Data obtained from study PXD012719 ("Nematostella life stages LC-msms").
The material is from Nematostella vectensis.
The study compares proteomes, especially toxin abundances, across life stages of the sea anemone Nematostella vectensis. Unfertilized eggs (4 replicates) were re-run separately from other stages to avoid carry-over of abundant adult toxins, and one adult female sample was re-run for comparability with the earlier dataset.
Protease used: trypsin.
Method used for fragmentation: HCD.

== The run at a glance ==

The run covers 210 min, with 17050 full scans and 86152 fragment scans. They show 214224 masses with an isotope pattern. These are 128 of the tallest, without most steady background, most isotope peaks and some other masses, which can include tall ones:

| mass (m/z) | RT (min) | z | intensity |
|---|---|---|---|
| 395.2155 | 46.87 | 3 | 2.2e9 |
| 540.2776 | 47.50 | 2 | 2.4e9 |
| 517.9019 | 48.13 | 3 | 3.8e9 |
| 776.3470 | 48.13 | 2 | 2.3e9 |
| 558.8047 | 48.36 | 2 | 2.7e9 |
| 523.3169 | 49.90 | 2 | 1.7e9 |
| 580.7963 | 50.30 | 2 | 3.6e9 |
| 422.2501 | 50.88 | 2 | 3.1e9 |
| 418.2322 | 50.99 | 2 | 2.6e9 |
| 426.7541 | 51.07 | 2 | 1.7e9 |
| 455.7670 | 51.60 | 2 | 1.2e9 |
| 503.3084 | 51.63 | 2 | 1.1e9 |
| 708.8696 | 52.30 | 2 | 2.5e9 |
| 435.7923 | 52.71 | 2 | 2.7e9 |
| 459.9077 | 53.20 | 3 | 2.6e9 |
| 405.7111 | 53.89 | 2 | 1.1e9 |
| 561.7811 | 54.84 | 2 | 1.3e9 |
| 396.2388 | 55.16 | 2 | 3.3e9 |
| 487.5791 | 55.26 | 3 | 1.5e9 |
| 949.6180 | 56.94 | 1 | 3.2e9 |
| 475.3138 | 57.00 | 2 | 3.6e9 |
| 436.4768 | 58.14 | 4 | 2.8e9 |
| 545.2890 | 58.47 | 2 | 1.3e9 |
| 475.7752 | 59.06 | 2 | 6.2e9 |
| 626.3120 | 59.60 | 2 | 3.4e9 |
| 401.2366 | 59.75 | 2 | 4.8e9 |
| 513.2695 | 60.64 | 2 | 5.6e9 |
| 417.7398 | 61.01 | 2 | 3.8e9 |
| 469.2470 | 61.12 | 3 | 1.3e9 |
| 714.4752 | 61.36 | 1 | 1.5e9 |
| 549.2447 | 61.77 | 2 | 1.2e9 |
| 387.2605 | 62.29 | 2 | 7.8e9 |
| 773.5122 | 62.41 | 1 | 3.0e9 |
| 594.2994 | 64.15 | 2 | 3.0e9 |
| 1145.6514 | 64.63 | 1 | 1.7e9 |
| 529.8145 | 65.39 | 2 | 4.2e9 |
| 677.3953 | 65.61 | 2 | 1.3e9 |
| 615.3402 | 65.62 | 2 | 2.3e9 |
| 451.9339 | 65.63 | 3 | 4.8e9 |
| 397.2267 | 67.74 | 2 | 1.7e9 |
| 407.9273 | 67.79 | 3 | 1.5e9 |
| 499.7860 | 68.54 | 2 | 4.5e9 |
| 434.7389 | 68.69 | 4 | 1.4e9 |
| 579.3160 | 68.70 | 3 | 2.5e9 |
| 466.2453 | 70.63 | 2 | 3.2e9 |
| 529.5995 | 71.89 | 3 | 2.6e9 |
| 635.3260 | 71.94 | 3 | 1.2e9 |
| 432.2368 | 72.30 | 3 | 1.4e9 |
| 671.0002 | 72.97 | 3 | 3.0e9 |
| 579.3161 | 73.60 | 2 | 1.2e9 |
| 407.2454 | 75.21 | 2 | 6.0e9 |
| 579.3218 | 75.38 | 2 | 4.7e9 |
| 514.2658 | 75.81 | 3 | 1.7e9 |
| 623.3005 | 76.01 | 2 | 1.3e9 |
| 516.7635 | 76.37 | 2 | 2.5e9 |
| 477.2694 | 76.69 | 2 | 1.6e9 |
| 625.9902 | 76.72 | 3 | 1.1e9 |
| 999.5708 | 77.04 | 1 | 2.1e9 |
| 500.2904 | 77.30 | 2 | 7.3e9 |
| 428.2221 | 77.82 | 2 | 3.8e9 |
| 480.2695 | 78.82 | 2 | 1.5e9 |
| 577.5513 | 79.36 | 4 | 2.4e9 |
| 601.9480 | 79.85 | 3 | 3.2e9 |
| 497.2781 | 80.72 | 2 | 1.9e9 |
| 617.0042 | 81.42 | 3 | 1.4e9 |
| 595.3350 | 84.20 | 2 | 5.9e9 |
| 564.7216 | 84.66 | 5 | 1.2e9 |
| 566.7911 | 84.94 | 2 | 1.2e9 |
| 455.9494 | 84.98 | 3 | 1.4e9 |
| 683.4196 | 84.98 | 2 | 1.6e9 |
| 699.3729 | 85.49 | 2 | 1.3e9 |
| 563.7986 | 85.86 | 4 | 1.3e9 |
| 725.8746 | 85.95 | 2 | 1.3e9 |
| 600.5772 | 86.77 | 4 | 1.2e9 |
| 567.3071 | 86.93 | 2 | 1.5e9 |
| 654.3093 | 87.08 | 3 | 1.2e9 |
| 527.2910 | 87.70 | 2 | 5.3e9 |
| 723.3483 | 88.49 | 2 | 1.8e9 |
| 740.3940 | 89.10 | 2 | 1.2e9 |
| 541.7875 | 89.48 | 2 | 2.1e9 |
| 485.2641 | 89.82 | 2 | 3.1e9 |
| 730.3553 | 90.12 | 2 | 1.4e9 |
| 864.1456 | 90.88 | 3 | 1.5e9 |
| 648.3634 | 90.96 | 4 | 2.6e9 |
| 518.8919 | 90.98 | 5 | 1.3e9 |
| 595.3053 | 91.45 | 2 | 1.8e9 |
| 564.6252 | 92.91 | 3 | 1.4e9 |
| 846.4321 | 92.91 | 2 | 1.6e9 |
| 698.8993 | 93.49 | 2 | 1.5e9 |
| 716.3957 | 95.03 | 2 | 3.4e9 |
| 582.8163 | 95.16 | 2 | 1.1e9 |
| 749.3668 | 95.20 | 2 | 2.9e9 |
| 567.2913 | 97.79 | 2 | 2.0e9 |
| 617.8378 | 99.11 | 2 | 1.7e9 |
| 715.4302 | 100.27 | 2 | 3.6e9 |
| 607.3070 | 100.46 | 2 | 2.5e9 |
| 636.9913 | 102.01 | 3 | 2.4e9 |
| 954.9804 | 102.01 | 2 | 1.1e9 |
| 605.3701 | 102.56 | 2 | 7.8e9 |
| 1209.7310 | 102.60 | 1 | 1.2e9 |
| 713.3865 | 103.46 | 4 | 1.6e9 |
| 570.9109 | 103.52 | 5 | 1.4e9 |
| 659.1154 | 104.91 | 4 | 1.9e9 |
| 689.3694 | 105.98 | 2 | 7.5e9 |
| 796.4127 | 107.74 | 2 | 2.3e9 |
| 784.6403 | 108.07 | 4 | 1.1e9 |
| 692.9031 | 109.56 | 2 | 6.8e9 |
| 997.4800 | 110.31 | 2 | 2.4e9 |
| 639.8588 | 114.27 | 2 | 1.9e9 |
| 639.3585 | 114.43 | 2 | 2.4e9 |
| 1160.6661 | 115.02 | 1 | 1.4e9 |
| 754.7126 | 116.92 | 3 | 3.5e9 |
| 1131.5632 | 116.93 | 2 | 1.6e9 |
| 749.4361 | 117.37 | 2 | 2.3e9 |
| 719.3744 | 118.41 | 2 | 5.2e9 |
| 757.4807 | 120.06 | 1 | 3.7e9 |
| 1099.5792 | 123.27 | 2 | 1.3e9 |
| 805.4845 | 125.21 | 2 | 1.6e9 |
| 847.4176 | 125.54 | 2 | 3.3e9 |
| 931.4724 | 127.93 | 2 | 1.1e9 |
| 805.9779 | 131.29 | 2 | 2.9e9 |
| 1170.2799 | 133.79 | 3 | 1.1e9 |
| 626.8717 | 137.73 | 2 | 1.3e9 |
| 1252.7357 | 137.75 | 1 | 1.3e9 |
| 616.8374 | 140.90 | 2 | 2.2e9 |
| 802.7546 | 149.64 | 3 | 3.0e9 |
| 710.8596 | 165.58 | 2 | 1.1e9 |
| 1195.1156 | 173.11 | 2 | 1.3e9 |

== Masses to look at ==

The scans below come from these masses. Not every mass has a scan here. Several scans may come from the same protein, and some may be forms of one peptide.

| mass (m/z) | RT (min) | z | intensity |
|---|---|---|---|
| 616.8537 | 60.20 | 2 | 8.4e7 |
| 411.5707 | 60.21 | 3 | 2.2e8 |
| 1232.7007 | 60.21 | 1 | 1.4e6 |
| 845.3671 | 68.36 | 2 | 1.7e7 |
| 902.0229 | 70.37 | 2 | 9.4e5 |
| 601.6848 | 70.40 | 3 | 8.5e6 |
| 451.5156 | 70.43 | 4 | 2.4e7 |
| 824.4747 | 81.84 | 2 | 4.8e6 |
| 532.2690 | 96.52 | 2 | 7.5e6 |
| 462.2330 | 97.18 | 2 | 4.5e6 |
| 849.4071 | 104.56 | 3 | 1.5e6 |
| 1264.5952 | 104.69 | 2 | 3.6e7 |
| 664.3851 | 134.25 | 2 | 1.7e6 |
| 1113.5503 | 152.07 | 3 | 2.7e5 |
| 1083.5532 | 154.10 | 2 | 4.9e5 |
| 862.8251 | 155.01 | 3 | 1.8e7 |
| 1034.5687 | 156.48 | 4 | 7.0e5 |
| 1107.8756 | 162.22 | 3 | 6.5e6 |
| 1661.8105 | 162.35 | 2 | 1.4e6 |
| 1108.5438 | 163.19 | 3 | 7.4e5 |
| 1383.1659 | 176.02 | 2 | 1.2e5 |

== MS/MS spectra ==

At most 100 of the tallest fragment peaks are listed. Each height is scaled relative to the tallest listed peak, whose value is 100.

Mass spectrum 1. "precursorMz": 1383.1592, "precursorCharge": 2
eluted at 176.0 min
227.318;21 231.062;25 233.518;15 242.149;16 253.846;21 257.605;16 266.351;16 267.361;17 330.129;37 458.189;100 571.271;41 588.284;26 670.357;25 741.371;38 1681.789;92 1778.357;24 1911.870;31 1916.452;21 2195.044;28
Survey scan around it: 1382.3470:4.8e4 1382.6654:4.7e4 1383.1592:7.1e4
Suggested sequence: DDVQIVAIN[Deamidated]DPFIDLDYMVYMFK
Assignment confidence: fairly confident, 90%
Protein: Glyceraldehyde-3-phosphate dehydrogenase (NEMVEDRAFT_v1g243086, A7S5Y2)
Peak identities: b4 458.189 | y13 1681.789 | b5 571.271 | b7 741.371 | b3 330.129 | y15 1911.870 | y18 2195.044 | y4 588.284 | b2 231.062 | int QI 242.149

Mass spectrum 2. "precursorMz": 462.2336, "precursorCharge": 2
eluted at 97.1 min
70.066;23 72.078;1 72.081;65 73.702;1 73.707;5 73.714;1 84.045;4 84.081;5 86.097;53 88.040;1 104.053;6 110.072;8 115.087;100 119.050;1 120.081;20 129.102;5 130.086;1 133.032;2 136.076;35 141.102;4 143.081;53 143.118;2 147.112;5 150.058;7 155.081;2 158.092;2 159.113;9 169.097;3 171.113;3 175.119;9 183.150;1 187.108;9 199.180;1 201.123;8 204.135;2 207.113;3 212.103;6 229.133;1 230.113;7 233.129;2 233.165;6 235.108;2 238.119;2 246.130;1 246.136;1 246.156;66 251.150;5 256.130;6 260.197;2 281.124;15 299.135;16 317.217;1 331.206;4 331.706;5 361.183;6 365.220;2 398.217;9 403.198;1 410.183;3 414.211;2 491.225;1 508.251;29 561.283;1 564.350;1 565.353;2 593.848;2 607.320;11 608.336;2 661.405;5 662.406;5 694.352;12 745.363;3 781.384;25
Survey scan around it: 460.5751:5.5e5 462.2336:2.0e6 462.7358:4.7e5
Suggested sequence: [Carbamyl]-VSSVFDAR
Assignment confidence: fairly confident, 90%
Protein: Glyceraldehyde-3-phosphate dehydrogenase (NEMVEDRAFT_v1g243086, A7S5Y2)
Peak identities: a1 115.087 | y2 246.156 | imm. V 72.081 | b1 143.081 | y4 508.251 | y7 781.384 | imm. F 120.081 | b3-H2O 299.135 | y6 694.352 | y5 607.320 | int SV-CO 159.113 | y1 175.119 | int SV 187.108 | b2 230.113 | y3 361.183 | b2-H2O 212.103 | int SV-H2O 169.097 | y1-NH3 158.092 | y4-NH3 491.225 | imm. D 88.040

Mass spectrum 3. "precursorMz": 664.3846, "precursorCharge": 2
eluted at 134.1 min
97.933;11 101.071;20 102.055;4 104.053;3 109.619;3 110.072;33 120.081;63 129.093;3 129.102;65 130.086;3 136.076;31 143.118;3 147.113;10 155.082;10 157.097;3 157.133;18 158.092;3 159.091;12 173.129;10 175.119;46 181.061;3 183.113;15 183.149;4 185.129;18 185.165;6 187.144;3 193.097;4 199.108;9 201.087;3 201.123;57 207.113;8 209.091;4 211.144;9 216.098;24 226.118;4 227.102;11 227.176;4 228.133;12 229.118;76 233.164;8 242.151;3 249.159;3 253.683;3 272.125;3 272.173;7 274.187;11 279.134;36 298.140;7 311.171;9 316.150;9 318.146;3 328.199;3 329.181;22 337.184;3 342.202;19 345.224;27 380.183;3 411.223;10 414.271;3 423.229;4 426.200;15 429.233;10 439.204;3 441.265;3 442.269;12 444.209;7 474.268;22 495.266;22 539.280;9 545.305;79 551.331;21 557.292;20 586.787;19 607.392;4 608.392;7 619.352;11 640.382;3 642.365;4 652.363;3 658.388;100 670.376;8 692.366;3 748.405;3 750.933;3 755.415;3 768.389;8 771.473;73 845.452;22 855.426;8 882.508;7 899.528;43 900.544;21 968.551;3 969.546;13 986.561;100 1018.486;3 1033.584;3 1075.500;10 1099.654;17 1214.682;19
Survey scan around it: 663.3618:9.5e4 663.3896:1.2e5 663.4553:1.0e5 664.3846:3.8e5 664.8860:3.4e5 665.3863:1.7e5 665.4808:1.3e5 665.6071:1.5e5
Suggested sequence: IDISQLLAEAVR
Assignment confidence: confident, 99%
Protein: ribose-phosphate diphosphokinase (NEMVEDRAFT_v1g238966, A7RKP7)
Peak identities: y9 986.561 | y6 658.388 | y5 545.305 | b2 229.118 | y7 771.473 | a2 201.123 | y1 175.119 | y8 899.528 | y3 345.224 | int SQ 216.098 | int ISQ 329.181 | y4 474.268 | b5 557.292 | imm. Q 101.071 | y11 1214.682 | b3 342.202 | int LA-CO 157.133 | int LA 185.129 | y10 1099.654 | int ISQL 442.269 | y2 274.187 | b4 429.233 | b4-H2O 411.223 | b5-H2O 539.280 | int ISQ-H2O 311.171 | int DIS 316.150 | b6 670.376 | int DISQ 444.209 | y8-NH3 882.508 | int DIS-H2O 298.140 | int LL 227.176 | imm. E 102.055 | y9-H2O 968.551 | y8-H2O 2+ 441.265 | b6-H2O 652.363 | y1-NH3 158.092 | int QL 242.151 | y3-NH3 328.199 | y6-H2O 640.382 | int AE 201.087 | int AEA 272.125

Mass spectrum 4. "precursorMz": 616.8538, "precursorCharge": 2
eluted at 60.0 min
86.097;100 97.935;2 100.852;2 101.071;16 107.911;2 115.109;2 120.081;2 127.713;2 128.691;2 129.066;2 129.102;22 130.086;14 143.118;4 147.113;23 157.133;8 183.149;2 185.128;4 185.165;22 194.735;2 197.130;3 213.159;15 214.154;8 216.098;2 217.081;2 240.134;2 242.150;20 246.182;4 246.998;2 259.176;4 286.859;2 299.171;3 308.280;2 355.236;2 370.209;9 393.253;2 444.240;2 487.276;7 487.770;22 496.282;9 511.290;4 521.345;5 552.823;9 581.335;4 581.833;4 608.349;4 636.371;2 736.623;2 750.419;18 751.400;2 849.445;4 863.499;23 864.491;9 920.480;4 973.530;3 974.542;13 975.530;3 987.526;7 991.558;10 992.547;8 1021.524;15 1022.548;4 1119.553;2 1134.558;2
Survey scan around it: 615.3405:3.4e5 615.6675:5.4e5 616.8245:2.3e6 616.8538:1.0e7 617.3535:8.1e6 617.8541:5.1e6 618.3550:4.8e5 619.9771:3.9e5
Suggested sequence: AGIQLNDKFVK
Assignment confidence: confident, 99%
Protein: Glyceraldehyde-3-phosphate dehydrogenase (NEMVEDRAFT_v1g243086, A7S5Y2)
Peak identities: imm. L/I 86.097 | y7 863.499 | y1 147.113 | y8-NH3 2+ 487.770 | y1-H2O 129.102 | b3 242.150 | y6 750.419 | a2 101.071 | y1-NH3 130.086 | y8 991.558 | y8 2+ 496.282 | y9 2+ 552.823 | b4 370.209 | a3 214.154 | y8-H2O 2+ 487.276 | b9 987.526 | y4 521.345 | y10 2+ isotope 581.833 | y2 246.182 | y10 2+ 581.335 | int GIQ 299.171 | b2 129.066 | y5 636.371 | int IQL 355.236 | y3 393.253 | imm. F 120.081

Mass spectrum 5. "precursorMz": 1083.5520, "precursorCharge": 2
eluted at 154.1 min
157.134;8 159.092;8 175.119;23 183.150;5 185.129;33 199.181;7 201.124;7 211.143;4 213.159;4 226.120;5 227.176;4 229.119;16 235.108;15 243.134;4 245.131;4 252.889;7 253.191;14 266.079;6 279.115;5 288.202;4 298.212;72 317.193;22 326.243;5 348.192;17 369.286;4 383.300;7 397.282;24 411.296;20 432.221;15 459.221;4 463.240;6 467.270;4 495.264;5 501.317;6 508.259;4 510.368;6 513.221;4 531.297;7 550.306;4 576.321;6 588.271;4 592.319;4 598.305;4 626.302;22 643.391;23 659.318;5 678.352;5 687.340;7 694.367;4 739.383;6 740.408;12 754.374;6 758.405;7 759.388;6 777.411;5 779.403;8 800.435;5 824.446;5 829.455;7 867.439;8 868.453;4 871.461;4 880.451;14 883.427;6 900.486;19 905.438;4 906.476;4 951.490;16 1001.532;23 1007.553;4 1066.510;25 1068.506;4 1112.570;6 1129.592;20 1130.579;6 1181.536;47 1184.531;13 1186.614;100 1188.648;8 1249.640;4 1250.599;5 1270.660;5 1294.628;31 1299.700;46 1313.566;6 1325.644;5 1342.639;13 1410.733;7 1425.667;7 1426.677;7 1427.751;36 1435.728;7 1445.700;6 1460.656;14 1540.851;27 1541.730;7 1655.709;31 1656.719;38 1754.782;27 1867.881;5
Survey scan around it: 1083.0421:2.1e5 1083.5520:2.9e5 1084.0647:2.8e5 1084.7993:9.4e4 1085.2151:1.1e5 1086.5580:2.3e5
Suggested sequence: IAIIVDDMIDDATTFVDAAR at M+1
Assignment confidence: fairly confident, 90%
Protein: ribose-phosphate diphosphokinase (NEMVEDRAFT_v1g238966, A7RKP7)
Peak identities: b3 298.212 | y11 1181.536 | y15 isotope 1656.719 | b2 185.129 | y12 1294.628 | y15 1655.709 | y16 1754.782 | y10 1066.510 | int AIIV 397.282 | y1 175.119 | y3 317.193 | b4 411.296 | int TFV 348.192 | y9 951.490 | y4 432.221 | y8 880.451 | b7 740.408 | a2 157.134 | y7 779.403 | y13 isotope 1426.677 | a4 383.300 | y13 1425.667 | y5 531.297 | b5 510.368 | y17 1867.881 | y6 678.352 | int IIV 326.243 | b8 871.461

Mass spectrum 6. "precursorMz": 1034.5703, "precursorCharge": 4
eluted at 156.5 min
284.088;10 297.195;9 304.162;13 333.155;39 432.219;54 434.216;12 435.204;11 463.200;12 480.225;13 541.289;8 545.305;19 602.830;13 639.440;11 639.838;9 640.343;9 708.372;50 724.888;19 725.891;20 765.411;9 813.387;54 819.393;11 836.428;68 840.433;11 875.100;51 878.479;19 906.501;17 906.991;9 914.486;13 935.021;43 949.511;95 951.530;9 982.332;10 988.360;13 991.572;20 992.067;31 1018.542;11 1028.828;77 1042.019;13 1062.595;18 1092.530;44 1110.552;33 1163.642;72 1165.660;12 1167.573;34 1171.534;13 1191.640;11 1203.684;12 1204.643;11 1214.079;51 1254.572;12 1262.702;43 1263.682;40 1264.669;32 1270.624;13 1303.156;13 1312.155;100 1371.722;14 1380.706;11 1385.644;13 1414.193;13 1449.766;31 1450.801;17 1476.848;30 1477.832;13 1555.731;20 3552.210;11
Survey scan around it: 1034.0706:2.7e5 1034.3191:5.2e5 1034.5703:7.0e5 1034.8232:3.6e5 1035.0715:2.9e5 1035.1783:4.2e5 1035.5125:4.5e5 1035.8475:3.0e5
Suggested sequence: VAPAKPIHTMGTPFPPLLLSSADDSITLVTLLQYLQER at M+2
Assignment confidence: fairly confident, 90%
Protein: Kinesin-like protein (NEMVEDRAFT_v1g193454, A7STS0)
Peak identities: y7 949.511 | y9 1163.642 | y6 836.428 | y3 432.219 | y5 708.372 | y10 1262.702 | b18 2+ 935.021 | b19 2+ isotope 992.067 | y12 1476.848 | b19 2+ 991.572 | b14 2+ 724.888 | b17 2+ 878.479 | y4 545.305 | y8 1062.595 | b12 2+ 602.830 | y2 304.162 | y6-NH3 819.393 | b12 1204.643 | int PAK 297.195

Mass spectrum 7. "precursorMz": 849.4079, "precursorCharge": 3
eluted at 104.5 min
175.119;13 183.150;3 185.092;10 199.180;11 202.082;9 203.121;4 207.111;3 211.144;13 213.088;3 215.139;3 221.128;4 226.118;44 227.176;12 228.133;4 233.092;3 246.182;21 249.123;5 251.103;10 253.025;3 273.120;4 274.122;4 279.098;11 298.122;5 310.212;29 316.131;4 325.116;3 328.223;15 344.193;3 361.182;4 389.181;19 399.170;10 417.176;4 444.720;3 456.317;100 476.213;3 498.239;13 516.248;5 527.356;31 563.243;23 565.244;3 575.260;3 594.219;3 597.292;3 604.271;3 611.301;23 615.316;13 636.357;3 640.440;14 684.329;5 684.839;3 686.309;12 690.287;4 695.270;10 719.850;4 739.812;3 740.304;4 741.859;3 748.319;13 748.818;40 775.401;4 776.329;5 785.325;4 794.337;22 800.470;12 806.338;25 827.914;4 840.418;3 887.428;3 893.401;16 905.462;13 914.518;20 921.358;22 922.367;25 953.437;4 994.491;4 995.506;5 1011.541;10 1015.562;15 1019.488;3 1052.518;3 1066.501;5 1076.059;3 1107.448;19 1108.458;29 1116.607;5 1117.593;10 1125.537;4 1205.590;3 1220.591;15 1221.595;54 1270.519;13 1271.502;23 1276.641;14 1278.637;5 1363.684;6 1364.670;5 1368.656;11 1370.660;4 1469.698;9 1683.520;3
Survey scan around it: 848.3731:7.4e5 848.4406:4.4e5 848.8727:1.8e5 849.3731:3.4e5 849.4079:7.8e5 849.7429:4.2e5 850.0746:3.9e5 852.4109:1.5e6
Suggested sequence: YDPSM[Oxidation]TVVSNASC[Carbamidomethyl]TTNC[Carbamidomethyl]LAPLVK at M+2
Assignment confidence: fairly confident, 85%
Next best: YDPSM[Oxidation]TVVSN[Deamidated]ASC[Carbamidomethyl]TTNC[Carbamidomethyl]LAPLVK at M+1 [doubtful, 5%]
Protein: Glyceraldehyde-3-phosphate dehydrogenase (NEMVEDRAFT_v1g243086, A7S5Y2)
Peak identities (top candidate): y4 456.317 | y5 527.356 | int PLV 310.212 | y2 246.182 | y8 914.518 | y9 1015.562 | y11 1276.641 | y6 640.440 | y7 800.470 | b2 279.098 | a2 251.103 | y12 1363.684 | y10 1116.607 | int SNA 273.120

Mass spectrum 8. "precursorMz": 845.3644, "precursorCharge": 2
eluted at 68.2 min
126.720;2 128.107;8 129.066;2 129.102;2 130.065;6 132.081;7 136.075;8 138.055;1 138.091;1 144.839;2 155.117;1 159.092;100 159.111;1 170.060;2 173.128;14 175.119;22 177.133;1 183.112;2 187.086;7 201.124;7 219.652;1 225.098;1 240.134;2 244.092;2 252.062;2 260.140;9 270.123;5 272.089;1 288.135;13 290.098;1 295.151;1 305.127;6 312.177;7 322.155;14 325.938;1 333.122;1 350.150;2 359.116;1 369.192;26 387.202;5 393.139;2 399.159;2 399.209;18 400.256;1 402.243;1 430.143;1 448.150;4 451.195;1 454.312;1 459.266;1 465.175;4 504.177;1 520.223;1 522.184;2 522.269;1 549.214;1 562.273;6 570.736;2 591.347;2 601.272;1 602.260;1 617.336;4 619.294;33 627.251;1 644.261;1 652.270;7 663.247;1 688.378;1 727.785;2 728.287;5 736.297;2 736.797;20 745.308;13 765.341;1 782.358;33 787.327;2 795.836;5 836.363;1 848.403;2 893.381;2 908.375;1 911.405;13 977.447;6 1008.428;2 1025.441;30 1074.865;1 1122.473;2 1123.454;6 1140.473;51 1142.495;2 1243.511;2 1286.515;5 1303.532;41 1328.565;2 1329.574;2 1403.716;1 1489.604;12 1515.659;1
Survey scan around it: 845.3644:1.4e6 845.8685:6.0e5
Suggested sequence: VTWYDNEYGYSHR
Assignment confidence: confident, 99%
Protein: Glyceraldehyde-3-phosphate dehydrogenase (NEMVEDRAFT_v1g243086, A7S5Y2)
Peak identities: imm. W 159.092 | y9 1140.473 | y10 1303.532 | y5 619.294 | y6 782.358 | y8 1025.441 | b3-H2O 369.192 | y1 175.119 | y11-NH3 2+ 736.797 | y3 399.209 | int WY-CO 322.155 | a2 173.128 | int TW 288.135 | y11 2+ 745.308 | y7 911.405 | y11 1489.604 | int TW-CO 260.140 | imm. Y 136.075 | y2 312.177 | b2 201.124 | y10 2+ 652.270 | y9-NH3 1123.454 | y4 562.273 | int TW-H2O 270.123 | b3 387.202 | y10-NH3 1286.515 | y12 2+ 795.836 | int WYD 465.175 | y7-H2O 893.381 | int WY 350.150 | y11-H2O 2+ 736.297 | y9 2+ 570.736 | y12-NH3 2+ 787.327 | int NE 244.092 | int YDNE 522.184 | int YDN 393.139 | b2-H2O 183.112 | p-H2O 2+ 836.363 | int TWY 451.195 | int SH 225.098 | b7 908.375 | y2-NH3 295.151

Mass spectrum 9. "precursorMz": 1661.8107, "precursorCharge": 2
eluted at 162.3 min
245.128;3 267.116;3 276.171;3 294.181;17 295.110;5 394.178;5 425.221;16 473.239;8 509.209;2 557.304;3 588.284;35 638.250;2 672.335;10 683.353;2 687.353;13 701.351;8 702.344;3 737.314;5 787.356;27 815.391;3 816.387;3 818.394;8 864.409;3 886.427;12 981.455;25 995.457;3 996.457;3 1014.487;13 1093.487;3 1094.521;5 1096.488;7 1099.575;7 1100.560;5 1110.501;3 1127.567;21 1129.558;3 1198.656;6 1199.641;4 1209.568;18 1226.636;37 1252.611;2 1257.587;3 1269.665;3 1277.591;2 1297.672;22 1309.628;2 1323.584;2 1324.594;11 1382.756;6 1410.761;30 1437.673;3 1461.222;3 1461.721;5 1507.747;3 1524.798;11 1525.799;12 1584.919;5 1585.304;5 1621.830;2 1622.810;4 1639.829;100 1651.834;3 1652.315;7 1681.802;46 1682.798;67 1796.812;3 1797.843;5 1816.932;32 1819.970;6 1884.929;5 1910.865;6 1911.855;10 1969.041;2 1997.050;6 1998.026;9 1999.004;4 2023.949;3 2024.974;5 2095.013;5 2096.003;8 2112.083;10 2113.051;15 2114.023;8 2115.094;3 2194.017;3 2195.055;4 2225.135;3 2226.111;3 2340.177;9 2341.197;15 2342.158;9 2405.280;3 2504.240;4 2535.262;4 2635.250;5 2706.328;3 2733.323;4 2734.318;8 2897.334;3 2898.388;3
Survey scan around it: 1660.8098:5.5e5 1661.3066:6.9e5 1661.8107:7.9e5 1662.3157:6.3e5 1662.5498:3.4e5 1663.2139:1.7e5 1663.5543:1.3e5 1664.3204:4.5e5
Suggested sequence: ASLERDDVQIVAINDPFIDLDYMVYMFK at M+2
Assignment confidence: tentative, 55%
Next best: ASLERDDVQIVAIN[Deamidated]DPFIDLDYMVYMFK at M+1 [tentative, 40%]
Protein: Glyceraldehyde-3-phosphate dehydrogenase (NEMVEDRAFT_v1g243086, A7S5Y2)
Peak identities (top candidate): b15 1639.829 | y13 isotope 1682.798 | y13 1681.802 | b11 1226.636 | y4 588.284 | b13 1410.761 | b7 787.356 | y7 981.455 | b12 1297.672 | b10 1127.567 | y9 1209.568 | y2 294.181 | y3 425.221 | b21 isotope 2341.197 | y5 687.353 | b9 1014.487 | b8 886.427 | b14 isotope 1525.799 | b14 1524.798 | y10 1324.594 | b6 672.335 | y15 isotope 1911.855 | b21 2340.177 | int DPFI 473.239 | y6 818.394 | int PFIDLD 701.351 | b24 isotope 2734.318 | p-NH3 2+ 1652.315 | a10 1099.575 | y8 1096.488 | a13 1382.756 | b18 1997.050 | y15 1910.865 | int YMV 394.178 | int YM 295.110 | b24 2733.323 | b15-NH3 1622.810 | int PF 245.128 | y16 2023.949 | b20 2225.135 | int YM-CO 267.116 | y14 1796.812 | y2-H2O 276.171 | y11 1437.673 | b5 557.304 | b15-H2O 1621.830 | int DYMV 509.209 | a18 1969.041

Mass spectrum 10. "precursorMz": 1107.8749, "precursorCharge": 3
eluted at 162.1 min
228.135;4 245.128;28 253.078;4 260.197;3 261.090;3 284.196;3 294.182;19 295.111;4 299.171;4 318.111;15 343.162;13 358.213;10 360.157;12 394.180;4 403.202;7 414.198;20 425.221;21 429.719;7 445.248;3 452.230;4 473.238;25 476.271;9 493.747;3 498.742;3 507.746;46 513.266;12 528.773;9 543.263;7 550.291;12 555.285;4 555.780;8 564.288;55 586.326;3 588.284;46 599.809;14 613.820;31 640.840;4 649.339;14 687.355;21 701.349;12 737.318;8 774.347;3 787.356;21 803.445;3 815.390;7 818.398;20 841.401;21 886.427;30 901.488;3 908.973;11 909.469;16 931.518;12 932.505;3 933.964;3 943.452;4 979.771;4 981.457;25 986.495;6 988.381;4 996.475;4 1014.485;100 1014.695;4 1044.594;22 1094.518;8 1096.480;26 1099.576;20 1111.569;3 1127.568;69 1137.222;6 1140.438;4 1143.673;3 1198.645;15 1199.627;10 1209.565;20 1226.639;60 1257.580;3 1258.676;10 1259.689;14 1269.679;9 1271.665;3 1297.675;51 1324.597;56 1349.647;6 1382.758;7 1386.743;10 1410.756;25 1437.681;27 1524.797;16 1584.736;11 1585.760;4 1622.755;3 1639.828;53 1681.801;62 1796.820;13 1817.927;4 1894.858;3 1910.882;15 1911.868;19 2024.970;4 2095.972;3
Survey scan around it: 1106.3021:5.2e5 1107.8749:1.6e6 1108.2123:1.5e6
Suggested sequence: ASLERDDVQIVAINDPFIDLDYMVYMFK at M+1
Assignment confidence: fairly confident, 90%
Protein: Glyceraldehyde-3-phosphate dehydrogenase (NEMVEDRAFT_v1g243086, A7S5Y2)
Peak identities: b9 1014.485 | b10 1127.568 | y13 1681.801 | b11 1226.639 | y10 1324.597 | b10 2+ 564.288 | b15 1639.828 | b12 1297.675 | b9 2+ 507.746 | y4 588.284 | b11 2+ 613.820 | b8 886.427 | int PF 245.128 | y11 1437.681 | y8 1096.480 | int DPFI 473.238 | b13 1410.756 | y7 981.457 | b7 787.356 | y13 2+ 841.401 | y5 687.355 | y3 425.221 | y6 818.398 | y9 1209.565 | int AIND 414.198 | a10 1099.576 | y2 294.182 | b14 1524.797 | a11 1198.645 | y15 1910.882 | b12 2+ 649.339 | y14 1796.820 | int DVQ 343.162 | int DPF 360.157 | int PFIDLD 701.349 | y12 1584.736 | int PFI 358.213 | a12 1269.679 | b10-NH3 2+ 555.780 | a13 1382.758 | a9 986.495 | int AIN 299.171 | b10-H2O 2+ 555.285 | int VQ 228.135 | b7 2+ 394.180 | b9-H2O 996.475 | int YM 295.111 | int IVA 284.196 | b17-NH3 2+ 933.964 | b9-H2O 2+ 498.742 | int PFIDL 586.326

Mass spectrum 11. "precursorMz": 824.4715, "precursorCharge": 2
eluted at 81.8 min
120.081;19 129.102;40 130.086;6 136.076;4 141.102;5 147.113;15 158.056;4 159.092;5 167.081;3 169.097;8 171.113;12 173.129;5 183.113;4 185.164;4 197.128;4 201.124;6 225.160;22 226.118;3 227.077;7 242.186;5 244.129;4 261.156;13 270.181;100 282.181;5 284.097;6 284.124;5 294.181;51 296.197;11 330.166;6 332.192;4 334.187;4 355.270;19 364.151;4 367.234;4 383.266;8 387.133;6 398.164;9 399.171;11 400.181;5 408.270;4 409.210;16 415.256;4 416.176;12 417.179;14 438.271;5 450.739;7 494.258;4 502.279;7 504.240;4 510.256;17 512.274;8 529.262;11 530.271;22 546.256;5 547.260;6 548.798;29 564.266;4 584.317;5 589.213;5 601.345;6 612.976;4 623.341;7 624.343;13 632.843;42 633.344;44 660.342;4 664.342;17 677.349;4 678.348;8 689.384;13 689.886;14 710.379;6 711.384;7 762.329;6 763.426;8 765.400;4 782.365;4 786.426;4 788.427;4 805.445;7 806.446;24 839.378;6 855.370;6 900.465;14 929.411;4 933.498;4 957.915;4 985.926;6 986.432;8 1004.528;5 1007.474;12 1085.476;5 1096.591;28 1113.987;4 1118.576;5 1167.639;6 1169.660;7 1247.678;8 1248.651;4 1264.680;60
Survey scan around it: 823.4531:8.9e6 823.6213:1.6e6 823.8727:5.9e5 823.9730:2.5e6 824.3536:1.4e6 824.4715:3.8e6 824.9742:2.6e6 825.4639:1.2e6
Suggested sequence: LGVLPAPVHVGQFANK at M+1
Assignment confidence: confident, 99%
Protein: ribose-phosphate diphosphokinase (NEMVEDRAFT_v1g238966, A7RKP7)
Peak identities: b3 270.181 | y12 1264.680 | y12 2+ isotope 633.344 | y12 2+ 632.843 | y1-H2O 129.102 | y10 2+ 548.798 | y10 1096.591 | imm. F 120.081 | a4 355.270 | y6 664.342 | y1 147.113 | y8 900.465 | y13 2+ isotope 689.886 | y2 261.156 | y13 2+ 689.384 | b2 171.113 | b4 383.266 | int PAPVH 502.279 | y8 2+ 450.739 | y1-NH3 130.086 | int PAPVHV 601.345 | y11 2+ 584.317 | int LPA 282.181 | a3 242.186 | int GVLP 367.234 | y3 332.192 | y2-NH3 244.129 | int PVH 334.187

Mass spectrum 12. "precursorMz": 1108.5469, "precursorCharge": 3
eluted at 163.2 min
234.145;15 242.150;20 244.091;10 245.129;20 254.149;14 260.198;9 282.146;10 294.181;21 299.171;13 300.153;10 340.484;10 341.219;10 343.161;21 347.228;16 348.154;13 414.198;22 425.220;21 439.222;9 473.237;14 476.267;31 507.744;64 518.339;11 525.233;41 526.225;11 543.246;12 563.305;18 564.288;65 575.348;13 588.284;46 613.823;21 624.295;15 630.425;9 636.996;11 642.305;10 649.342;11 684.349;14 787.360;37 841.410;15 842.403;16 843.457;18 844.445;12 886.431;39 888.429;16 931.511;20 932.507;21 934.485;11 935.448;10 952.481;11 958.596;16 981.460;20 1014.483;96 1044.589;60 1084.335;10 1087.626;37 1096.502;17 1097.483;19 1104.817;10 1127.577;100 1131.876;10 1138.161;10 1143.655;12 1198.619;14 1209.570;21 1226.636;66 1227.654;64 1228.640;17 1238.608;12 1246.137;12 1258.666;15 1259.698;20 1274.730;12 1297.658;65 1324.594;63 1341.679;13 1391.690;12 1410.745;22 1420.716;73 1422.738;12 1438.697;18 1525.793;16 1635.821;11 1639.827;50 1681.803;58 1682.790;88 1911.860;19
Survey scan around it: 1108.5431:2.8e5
Suggested sequence: ASLERDDVQIVAINDPFIDLDYMVYMFK at M+3
Assignment confidence: confident, 98%
Protein: Glyceraldehyde-3-phosphate dehydrogenase (NEMVEDRAFT_v1g243086, A7S5Y2)
Peak identities: b10 1127.577 | b9 1014.483 | b11 1226.636 | b10 2+ 564.288 | b12 1297.658 | b9 2+ 507.744 | y10 1324.594 | y13 1681.803 | b15 1639.827 | y4 588.284 | b8 886.431 | b7 787.360 | int AIND 414.198 | b13 1410.745 | y9 1209.570 | y3 425.220 | y2 294.181 | int DVQ 343.161 | b11 2+ 613.823 | int PF 245.129 | y7 981.460 | int QI 242.150 | y13 2+ 841.410 | b3-H2O 254.149 | int DPFI 473.237 | int AIN 299.171 | b12 2+ 649.342 | int VQI 341.219

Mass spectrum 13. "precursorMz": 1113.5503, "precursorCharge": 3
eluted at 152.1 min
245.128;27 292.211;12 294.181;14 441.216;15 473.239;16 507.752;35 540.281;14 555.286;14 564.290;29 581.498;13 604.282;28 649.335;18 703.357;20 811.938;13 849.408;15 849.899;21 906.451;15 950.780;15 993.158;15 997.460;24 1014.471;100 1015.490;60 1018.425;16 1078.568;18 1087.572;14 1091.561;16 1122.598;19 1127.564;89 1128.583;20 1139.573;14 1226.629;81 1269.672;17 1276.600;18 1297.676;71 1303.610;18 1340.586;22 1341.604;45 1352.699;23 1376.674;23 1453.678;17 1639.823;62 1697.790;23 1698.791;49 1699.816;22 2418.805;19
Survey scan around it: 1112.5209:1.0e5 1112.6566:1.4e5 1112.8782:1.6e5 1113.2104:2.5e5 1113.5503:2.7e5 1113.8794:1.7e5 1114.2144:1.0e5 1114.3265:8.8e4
Suggested sequence: ASLERDDVQIVAINDPFIDLDYMVYM[Oxidation]FK at M+2
Assignment confidence: fairly confident, 90%
Protein: Glyceraldehyde-3-phosphate dehydrogenase (NEMVEDRAFT_v1g243086, A7S5Y2)
Peak identities: b9 1014.471 | b10 1127.564 | b11 1226.629 | b12 1297.676 | b15 1639.823 | y13 isotope 1698.791 | b9 2+ 507.752 | b10 2+ 564.290 | y4 604.282 | int PF 245.128 | y7 997.460 | y13 1697.790 | y10 1340.586 | y5 703.357 | b12 2+ 649.335 | a12 1269.672 | y11 1453.678 | int DPFI 473.239 | y3 441.216 | y13 2+ 849.408 | b10-H2O 2+ 555.286 | b5-NH3 540.281 | y2 294.181

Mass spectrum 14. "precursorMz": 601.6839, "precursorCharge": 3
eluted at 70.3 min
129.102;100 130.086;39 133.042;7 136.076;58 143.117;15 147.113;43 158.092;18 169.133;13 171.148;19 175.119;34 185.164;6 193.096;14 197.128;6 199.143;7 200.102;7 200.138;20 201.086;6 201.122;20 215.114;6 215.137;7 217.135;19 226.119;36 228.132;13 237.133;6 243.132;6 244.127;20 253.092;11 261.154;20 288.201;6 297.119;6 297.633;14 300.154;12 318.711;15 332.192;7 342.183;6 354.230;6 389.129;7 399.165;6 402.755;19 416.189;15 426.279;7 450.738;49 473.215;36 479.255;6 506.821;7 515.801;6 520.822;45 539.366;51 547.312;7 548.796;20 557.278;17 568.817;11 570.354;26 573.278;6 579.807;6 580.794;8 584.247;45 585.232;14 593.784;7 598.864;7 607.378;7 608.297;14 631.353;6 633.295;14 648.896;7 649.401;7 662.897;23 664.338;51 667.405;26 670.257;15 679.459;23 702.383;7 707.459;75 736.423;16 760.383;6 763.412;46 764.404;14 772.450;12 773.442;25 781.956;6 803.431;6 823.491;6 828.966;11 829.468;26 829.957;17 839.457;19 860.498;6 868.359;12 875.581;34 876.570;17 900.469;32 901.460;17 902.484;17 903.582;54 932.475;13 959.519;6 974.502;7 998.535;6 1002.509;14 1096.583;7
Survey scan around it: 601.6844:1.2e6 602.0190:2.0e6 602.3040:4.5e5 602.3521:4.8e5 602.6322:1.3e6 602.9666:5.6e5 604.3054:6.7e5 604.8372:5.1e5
Suggested sequence: RLGVLPAPVHVGQFANK
Assignment confidence: confident, 99%
Protein: ribose-phosphate diphosphokinase (NEMVEDRAFT_v1g238966, A7RKP7)
Peak identities: y1-H2O 129.102 | b7 707.459 | b9 903.582 | b5 539.366 | y6 664.338 | y8 2+ 450.738 | y7 763.412 | b10 2+ 520.822 | y1 147.113 | y1-NH3 130.086 | a9 875.581 | y8 900.469 | b11 2+ 570.354 | b13 2+ 662.897 | a7 679.459 | y2 261.154 | y10 2+ 548.796 | y2-NH3 244.127 | b8 2+ 402.755 | b14 2+ 736.423 | b6 2+ 318.711 | b16 2+ 828.966 | b4 426.279 | y3 332.192 | y10 1096.583 | b12 2+ 598.864 | b7 2+ 354.230 | y4 479.255

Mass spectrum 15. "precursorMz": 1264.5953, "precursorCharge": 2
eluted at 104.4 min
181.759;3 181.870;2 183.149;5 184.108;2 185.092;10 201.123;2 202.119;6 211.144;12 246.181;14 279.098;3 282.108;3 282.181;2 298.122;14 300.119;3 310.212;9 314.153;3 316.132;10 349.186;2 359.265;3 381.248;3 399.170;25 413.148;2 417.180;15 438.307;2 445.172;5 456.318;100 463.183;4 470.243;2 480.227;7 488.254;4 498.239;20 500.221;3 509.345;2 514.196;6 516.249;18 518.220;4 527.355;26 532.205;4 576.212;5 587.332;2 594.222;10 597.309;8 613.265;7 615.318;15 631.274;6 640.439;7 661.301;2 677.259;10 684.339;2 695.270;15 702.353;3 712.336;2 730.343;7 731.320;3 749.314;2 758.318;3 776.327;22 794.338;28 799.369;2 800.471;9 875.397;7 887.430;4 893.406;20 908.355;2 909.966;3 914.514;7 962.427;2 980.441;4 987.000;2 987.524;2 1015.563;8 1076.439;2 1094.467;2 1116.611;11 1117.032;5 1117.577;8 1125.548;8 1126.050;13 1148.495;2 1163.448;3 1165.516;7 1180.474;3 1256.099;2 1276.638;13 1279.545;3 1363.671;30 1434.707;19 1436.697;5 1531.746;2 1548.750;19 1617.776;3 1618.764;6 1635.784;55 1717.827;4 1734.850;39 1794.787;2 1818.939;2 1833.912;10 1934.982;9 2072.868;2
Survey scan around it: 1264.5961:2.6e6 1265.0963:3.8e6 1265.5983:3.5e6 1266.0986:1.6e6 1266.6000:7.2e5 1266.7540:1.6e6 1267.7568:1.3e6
Suggested sequence: YDPSMTVVSNASC[Carbamidomethyl]TTNC[Carbamidomethyl]LAPLVK
Assignment confidence: confident, 99%
Protein: Glyceraldehyde-3-phosphate dehydrogenase (NEMVEDRAFT_v1g243086, A7S5Y2)
Peak identities: y4 456.318 | y15 1635.784 | y16 1734.850 | y12 1363.671 | b7 794.338 | y5 527.355 | b7-H2O 776.327 | b8 893.406 | y14 1548.750 | y13 1434.707 | int PSMTV 516.249 | int PSMTVV 615.318 | int PSMT 417.180 | b6 695.270 | int PSM-H2O 298.122 | y2 246.181 | y21 2+ isotope 1126.050 | y11 1276.638 | int PL 211.144 | y10 1116.611 | b5 594.222 | y17 1833.912 | b6-H2O 677.259 | int PSM 316.132 | int PS 185.092 | int PLV 310.212 | y7 800.471 | y18 1934.982 | y21 2+ 1125.548 | y9 1015.563 | y8 914.514 | b8-H2O 875.397 | y6 640.439 | b11 1165.516 | y15-NH3 1618.764 | b5-H2O 576.212 | y21-NH3 2+ 1117.032 | int PL-CO 183.149 | b4-H2O 445.172 | b9 980.441 | y16-NH3 1717.827 | b4 463.183 | y15-H2O 1617.776 | int DPS 300.119 | int DPS-H2O 282.108 | b2 279.098 | y3 359.265 | int APLV 381.248 | b9-H2O 962.427 | int TV 201.123 | int LAP 282.181 | y4-H2O 438.307 | b19 2072.868 | b11-NH3 1148.495

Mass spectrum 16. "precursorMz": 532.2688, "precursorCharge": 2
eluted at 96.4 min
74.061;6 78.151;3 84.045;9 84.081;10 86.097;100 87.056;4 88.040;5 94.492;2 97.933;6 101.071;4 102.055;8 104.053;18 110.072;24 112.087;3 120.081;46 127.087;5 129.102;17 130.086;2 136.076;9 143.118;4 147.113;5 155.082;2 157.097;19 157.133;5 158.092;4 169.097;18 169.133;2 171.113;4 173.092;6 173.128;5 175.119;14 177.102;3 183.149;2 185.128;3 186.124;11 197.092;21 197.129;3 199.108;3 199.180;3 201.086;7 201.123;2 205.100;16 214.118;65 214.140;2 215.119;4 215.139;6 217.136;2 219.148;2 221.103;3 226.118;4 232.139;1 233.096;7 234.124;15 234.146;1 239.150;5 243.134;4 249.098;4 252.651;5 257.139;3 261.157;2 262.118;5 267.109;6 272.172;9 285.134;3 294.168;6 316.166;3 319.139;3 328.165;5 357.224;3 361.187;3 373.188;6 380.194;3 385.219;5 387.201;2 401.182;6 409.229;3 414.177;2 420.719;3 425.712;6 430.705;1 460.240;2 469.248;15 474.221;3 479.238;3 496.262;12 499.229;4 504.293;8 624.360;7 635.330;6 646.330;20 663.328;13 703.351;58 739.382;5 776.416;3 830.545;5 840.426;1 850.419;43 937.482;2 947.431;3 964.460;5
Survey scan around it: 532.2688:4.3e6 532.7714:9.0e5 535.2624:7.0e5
Suggested sequence: VNFGIN[Ammonia-loss]GFGR
Assignment confidence: leaning, 70%
Protein: Glyceraldehyde-3-phosphate dehydrogenase (NEMVEDRAFT_v1g243086, A7S5Y2), if the peptide is right
Peak identities: imm. L/I 86.097 | b2 214.118 | y7 703.351 | imm. F 120.081 | y8 850.419 | b2-NH3 197.092 | y6 646.330 | int NF-CO 234.124 | y1 175.119 | a2 186.124 | b4-NH3 401.182 | y8 2+ 425.712 | int NF 262.118 | y9 964.460 | imm. N 87.056 | int GI 171.113 | int GI-CO 143.118 | y1-NH3 158.092 | int NFG 319.139 | imm. R-NH3 112.087 | y9-NH3 2+ 474.221 | b3 361.187 | y9-NH3 947.431 | y2 232.139

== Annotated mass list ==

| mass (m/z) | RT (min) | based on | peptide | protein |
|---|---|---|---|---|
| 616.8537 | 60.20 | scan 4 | AGIQLNDKFVK | Glyceraldehyde-3-phosphate dehydrogenase (A7S5Y2) |
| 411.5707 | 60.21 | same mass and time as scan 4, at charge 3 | AGIQLNDKFVK | Glyceraldehyde-3-phosphate dehydrogenase (A7S5Y2) |
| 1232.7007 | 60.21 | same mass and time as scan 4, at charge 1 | AGIQLNDKFVK | Glyceraldehyde-3-phosphate dehydrogenase (A7S5Y2) |
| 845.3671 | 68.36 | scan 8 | VTWYDNEYGYSHR | Glyceraldehyde-3-phosphate dehydrogenase (A7S5Y2) |
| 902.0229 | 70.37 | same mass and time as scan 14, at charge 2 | RLGVLPAPVHVGQFANK | ribose-phosphate diphosphokinase (A7RKP7) |
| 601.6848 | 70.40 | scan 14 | RLGVLPAPVHVGQFANK | ribose-phosphate diphosphokinase (A7RKP7) |
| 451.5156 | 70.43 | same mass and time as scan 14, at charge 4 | RLGVLPAPVHVGQFANK | ribose-phosphate diphosphokinase (A7RKP7) |
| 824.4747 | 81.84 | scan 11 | LGVLPAPVHVGQFANK at M+1 | ribose-phosphate diphosphokinase (A7RKP7) |
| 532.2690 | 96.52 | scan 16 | VNFGIN[Ammonia-loss]GFGR (uncertain) | Glyceraldehyde-3-phosphate dehydrogenase (A7S5Y2), if the peptide is right |
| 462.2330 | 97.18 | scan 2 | [Carbamyl]-VSSVFDAR | Glyceraldehyde-3-phosphate dehydrogenase (A7S5Y2) |
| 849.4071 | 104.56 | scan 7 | YDPSM[Oxidation]TVVSNASC[Carbamidomethyl]TTNC[Carbamidomethyl]LAPLVK at M+2 | Glyceraldehyde-3-phosphate dehydrogenase (A7S5Y2) |
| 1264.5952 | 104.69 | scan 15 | YDPSMTVVSNASC[Carbamidomethyl]TTNC[Carbamidomethyl]LAPLVK | Glyceraldehyde-3-phosphate dehydrogenase (A7S5Y2) |
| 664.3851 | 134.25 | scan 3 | IDISQLLAEAVR | ribose-phosphate diphosphokinase (A7RKP7) |
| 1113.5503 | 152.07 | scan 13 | ASLERDDVQIVAINDPFIDLDYMVYM[Oxidation]FK at M+2 | Glyceraldehyde-3-phosphate dehydrogenase (A7S5Y2) |
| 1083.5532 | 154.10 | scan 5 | IAIIVDDMIDDATTFVDAAR at M+1 | ribose-phosphate diphosphokinase (A7RKP7) |
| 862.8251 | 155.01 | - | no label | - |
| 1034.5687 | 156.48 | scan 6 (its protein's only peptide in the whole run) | VAPAKPIHTMGTPFPPLLLSSADDSITLVTLLQYLQER at M+2 | Kinesin-like protein (A7STS0) (rests on one peptide) |
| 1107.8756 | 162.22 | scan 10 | ASLERDDVQIVAINDPFIDLDYMVYMFK at M+1 | Glyceraldehyde-3-phosphate dehydrogenase (A7S5Y2) |
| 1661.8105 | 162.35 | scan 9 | ASLERDDVQIVAINDPFIDLDYMVYMFK at M+2 (uncertain) | Glyceraldehyde-3-phosphate dehydrogenase (A7S5Y2) |
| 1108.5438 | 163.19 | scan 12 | ASLERDDVQIVAINDPFIDLDYMVYMFK at M+3 | Glyceraldehyde-3-phosphate dehydrogenase (A7S5Y2) |
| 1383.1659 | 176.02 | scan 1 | DDVQIVAIN[Deamidated]DPFIDLDYMVYMFK | Glyceraldehyde-3-phosphate dehydrogenase (A7S5Y2) |

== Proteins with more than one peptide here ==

- Scans 1, 2, 4, 7, 8, 9, 10, 12, 13 and 15: 6 peptides of Glyceraldehyde-3-phosphate dehydrogenase (NEMVEDRAFT_v1g243086, A7S5Y2). These scans cover residues 19-46, 138-160, 290-308 and 310-322 of its 334 residues. Scan 16 may belong here too.
- Scans 3, 5, 11 and 14: 4 peptides of ribose-phosphate diphosphokinase (NEMVEDRAFT_v1g238966, A7RKP7). These scans cover residues 28-44, 260-279 and 335-346 of its 365 residues.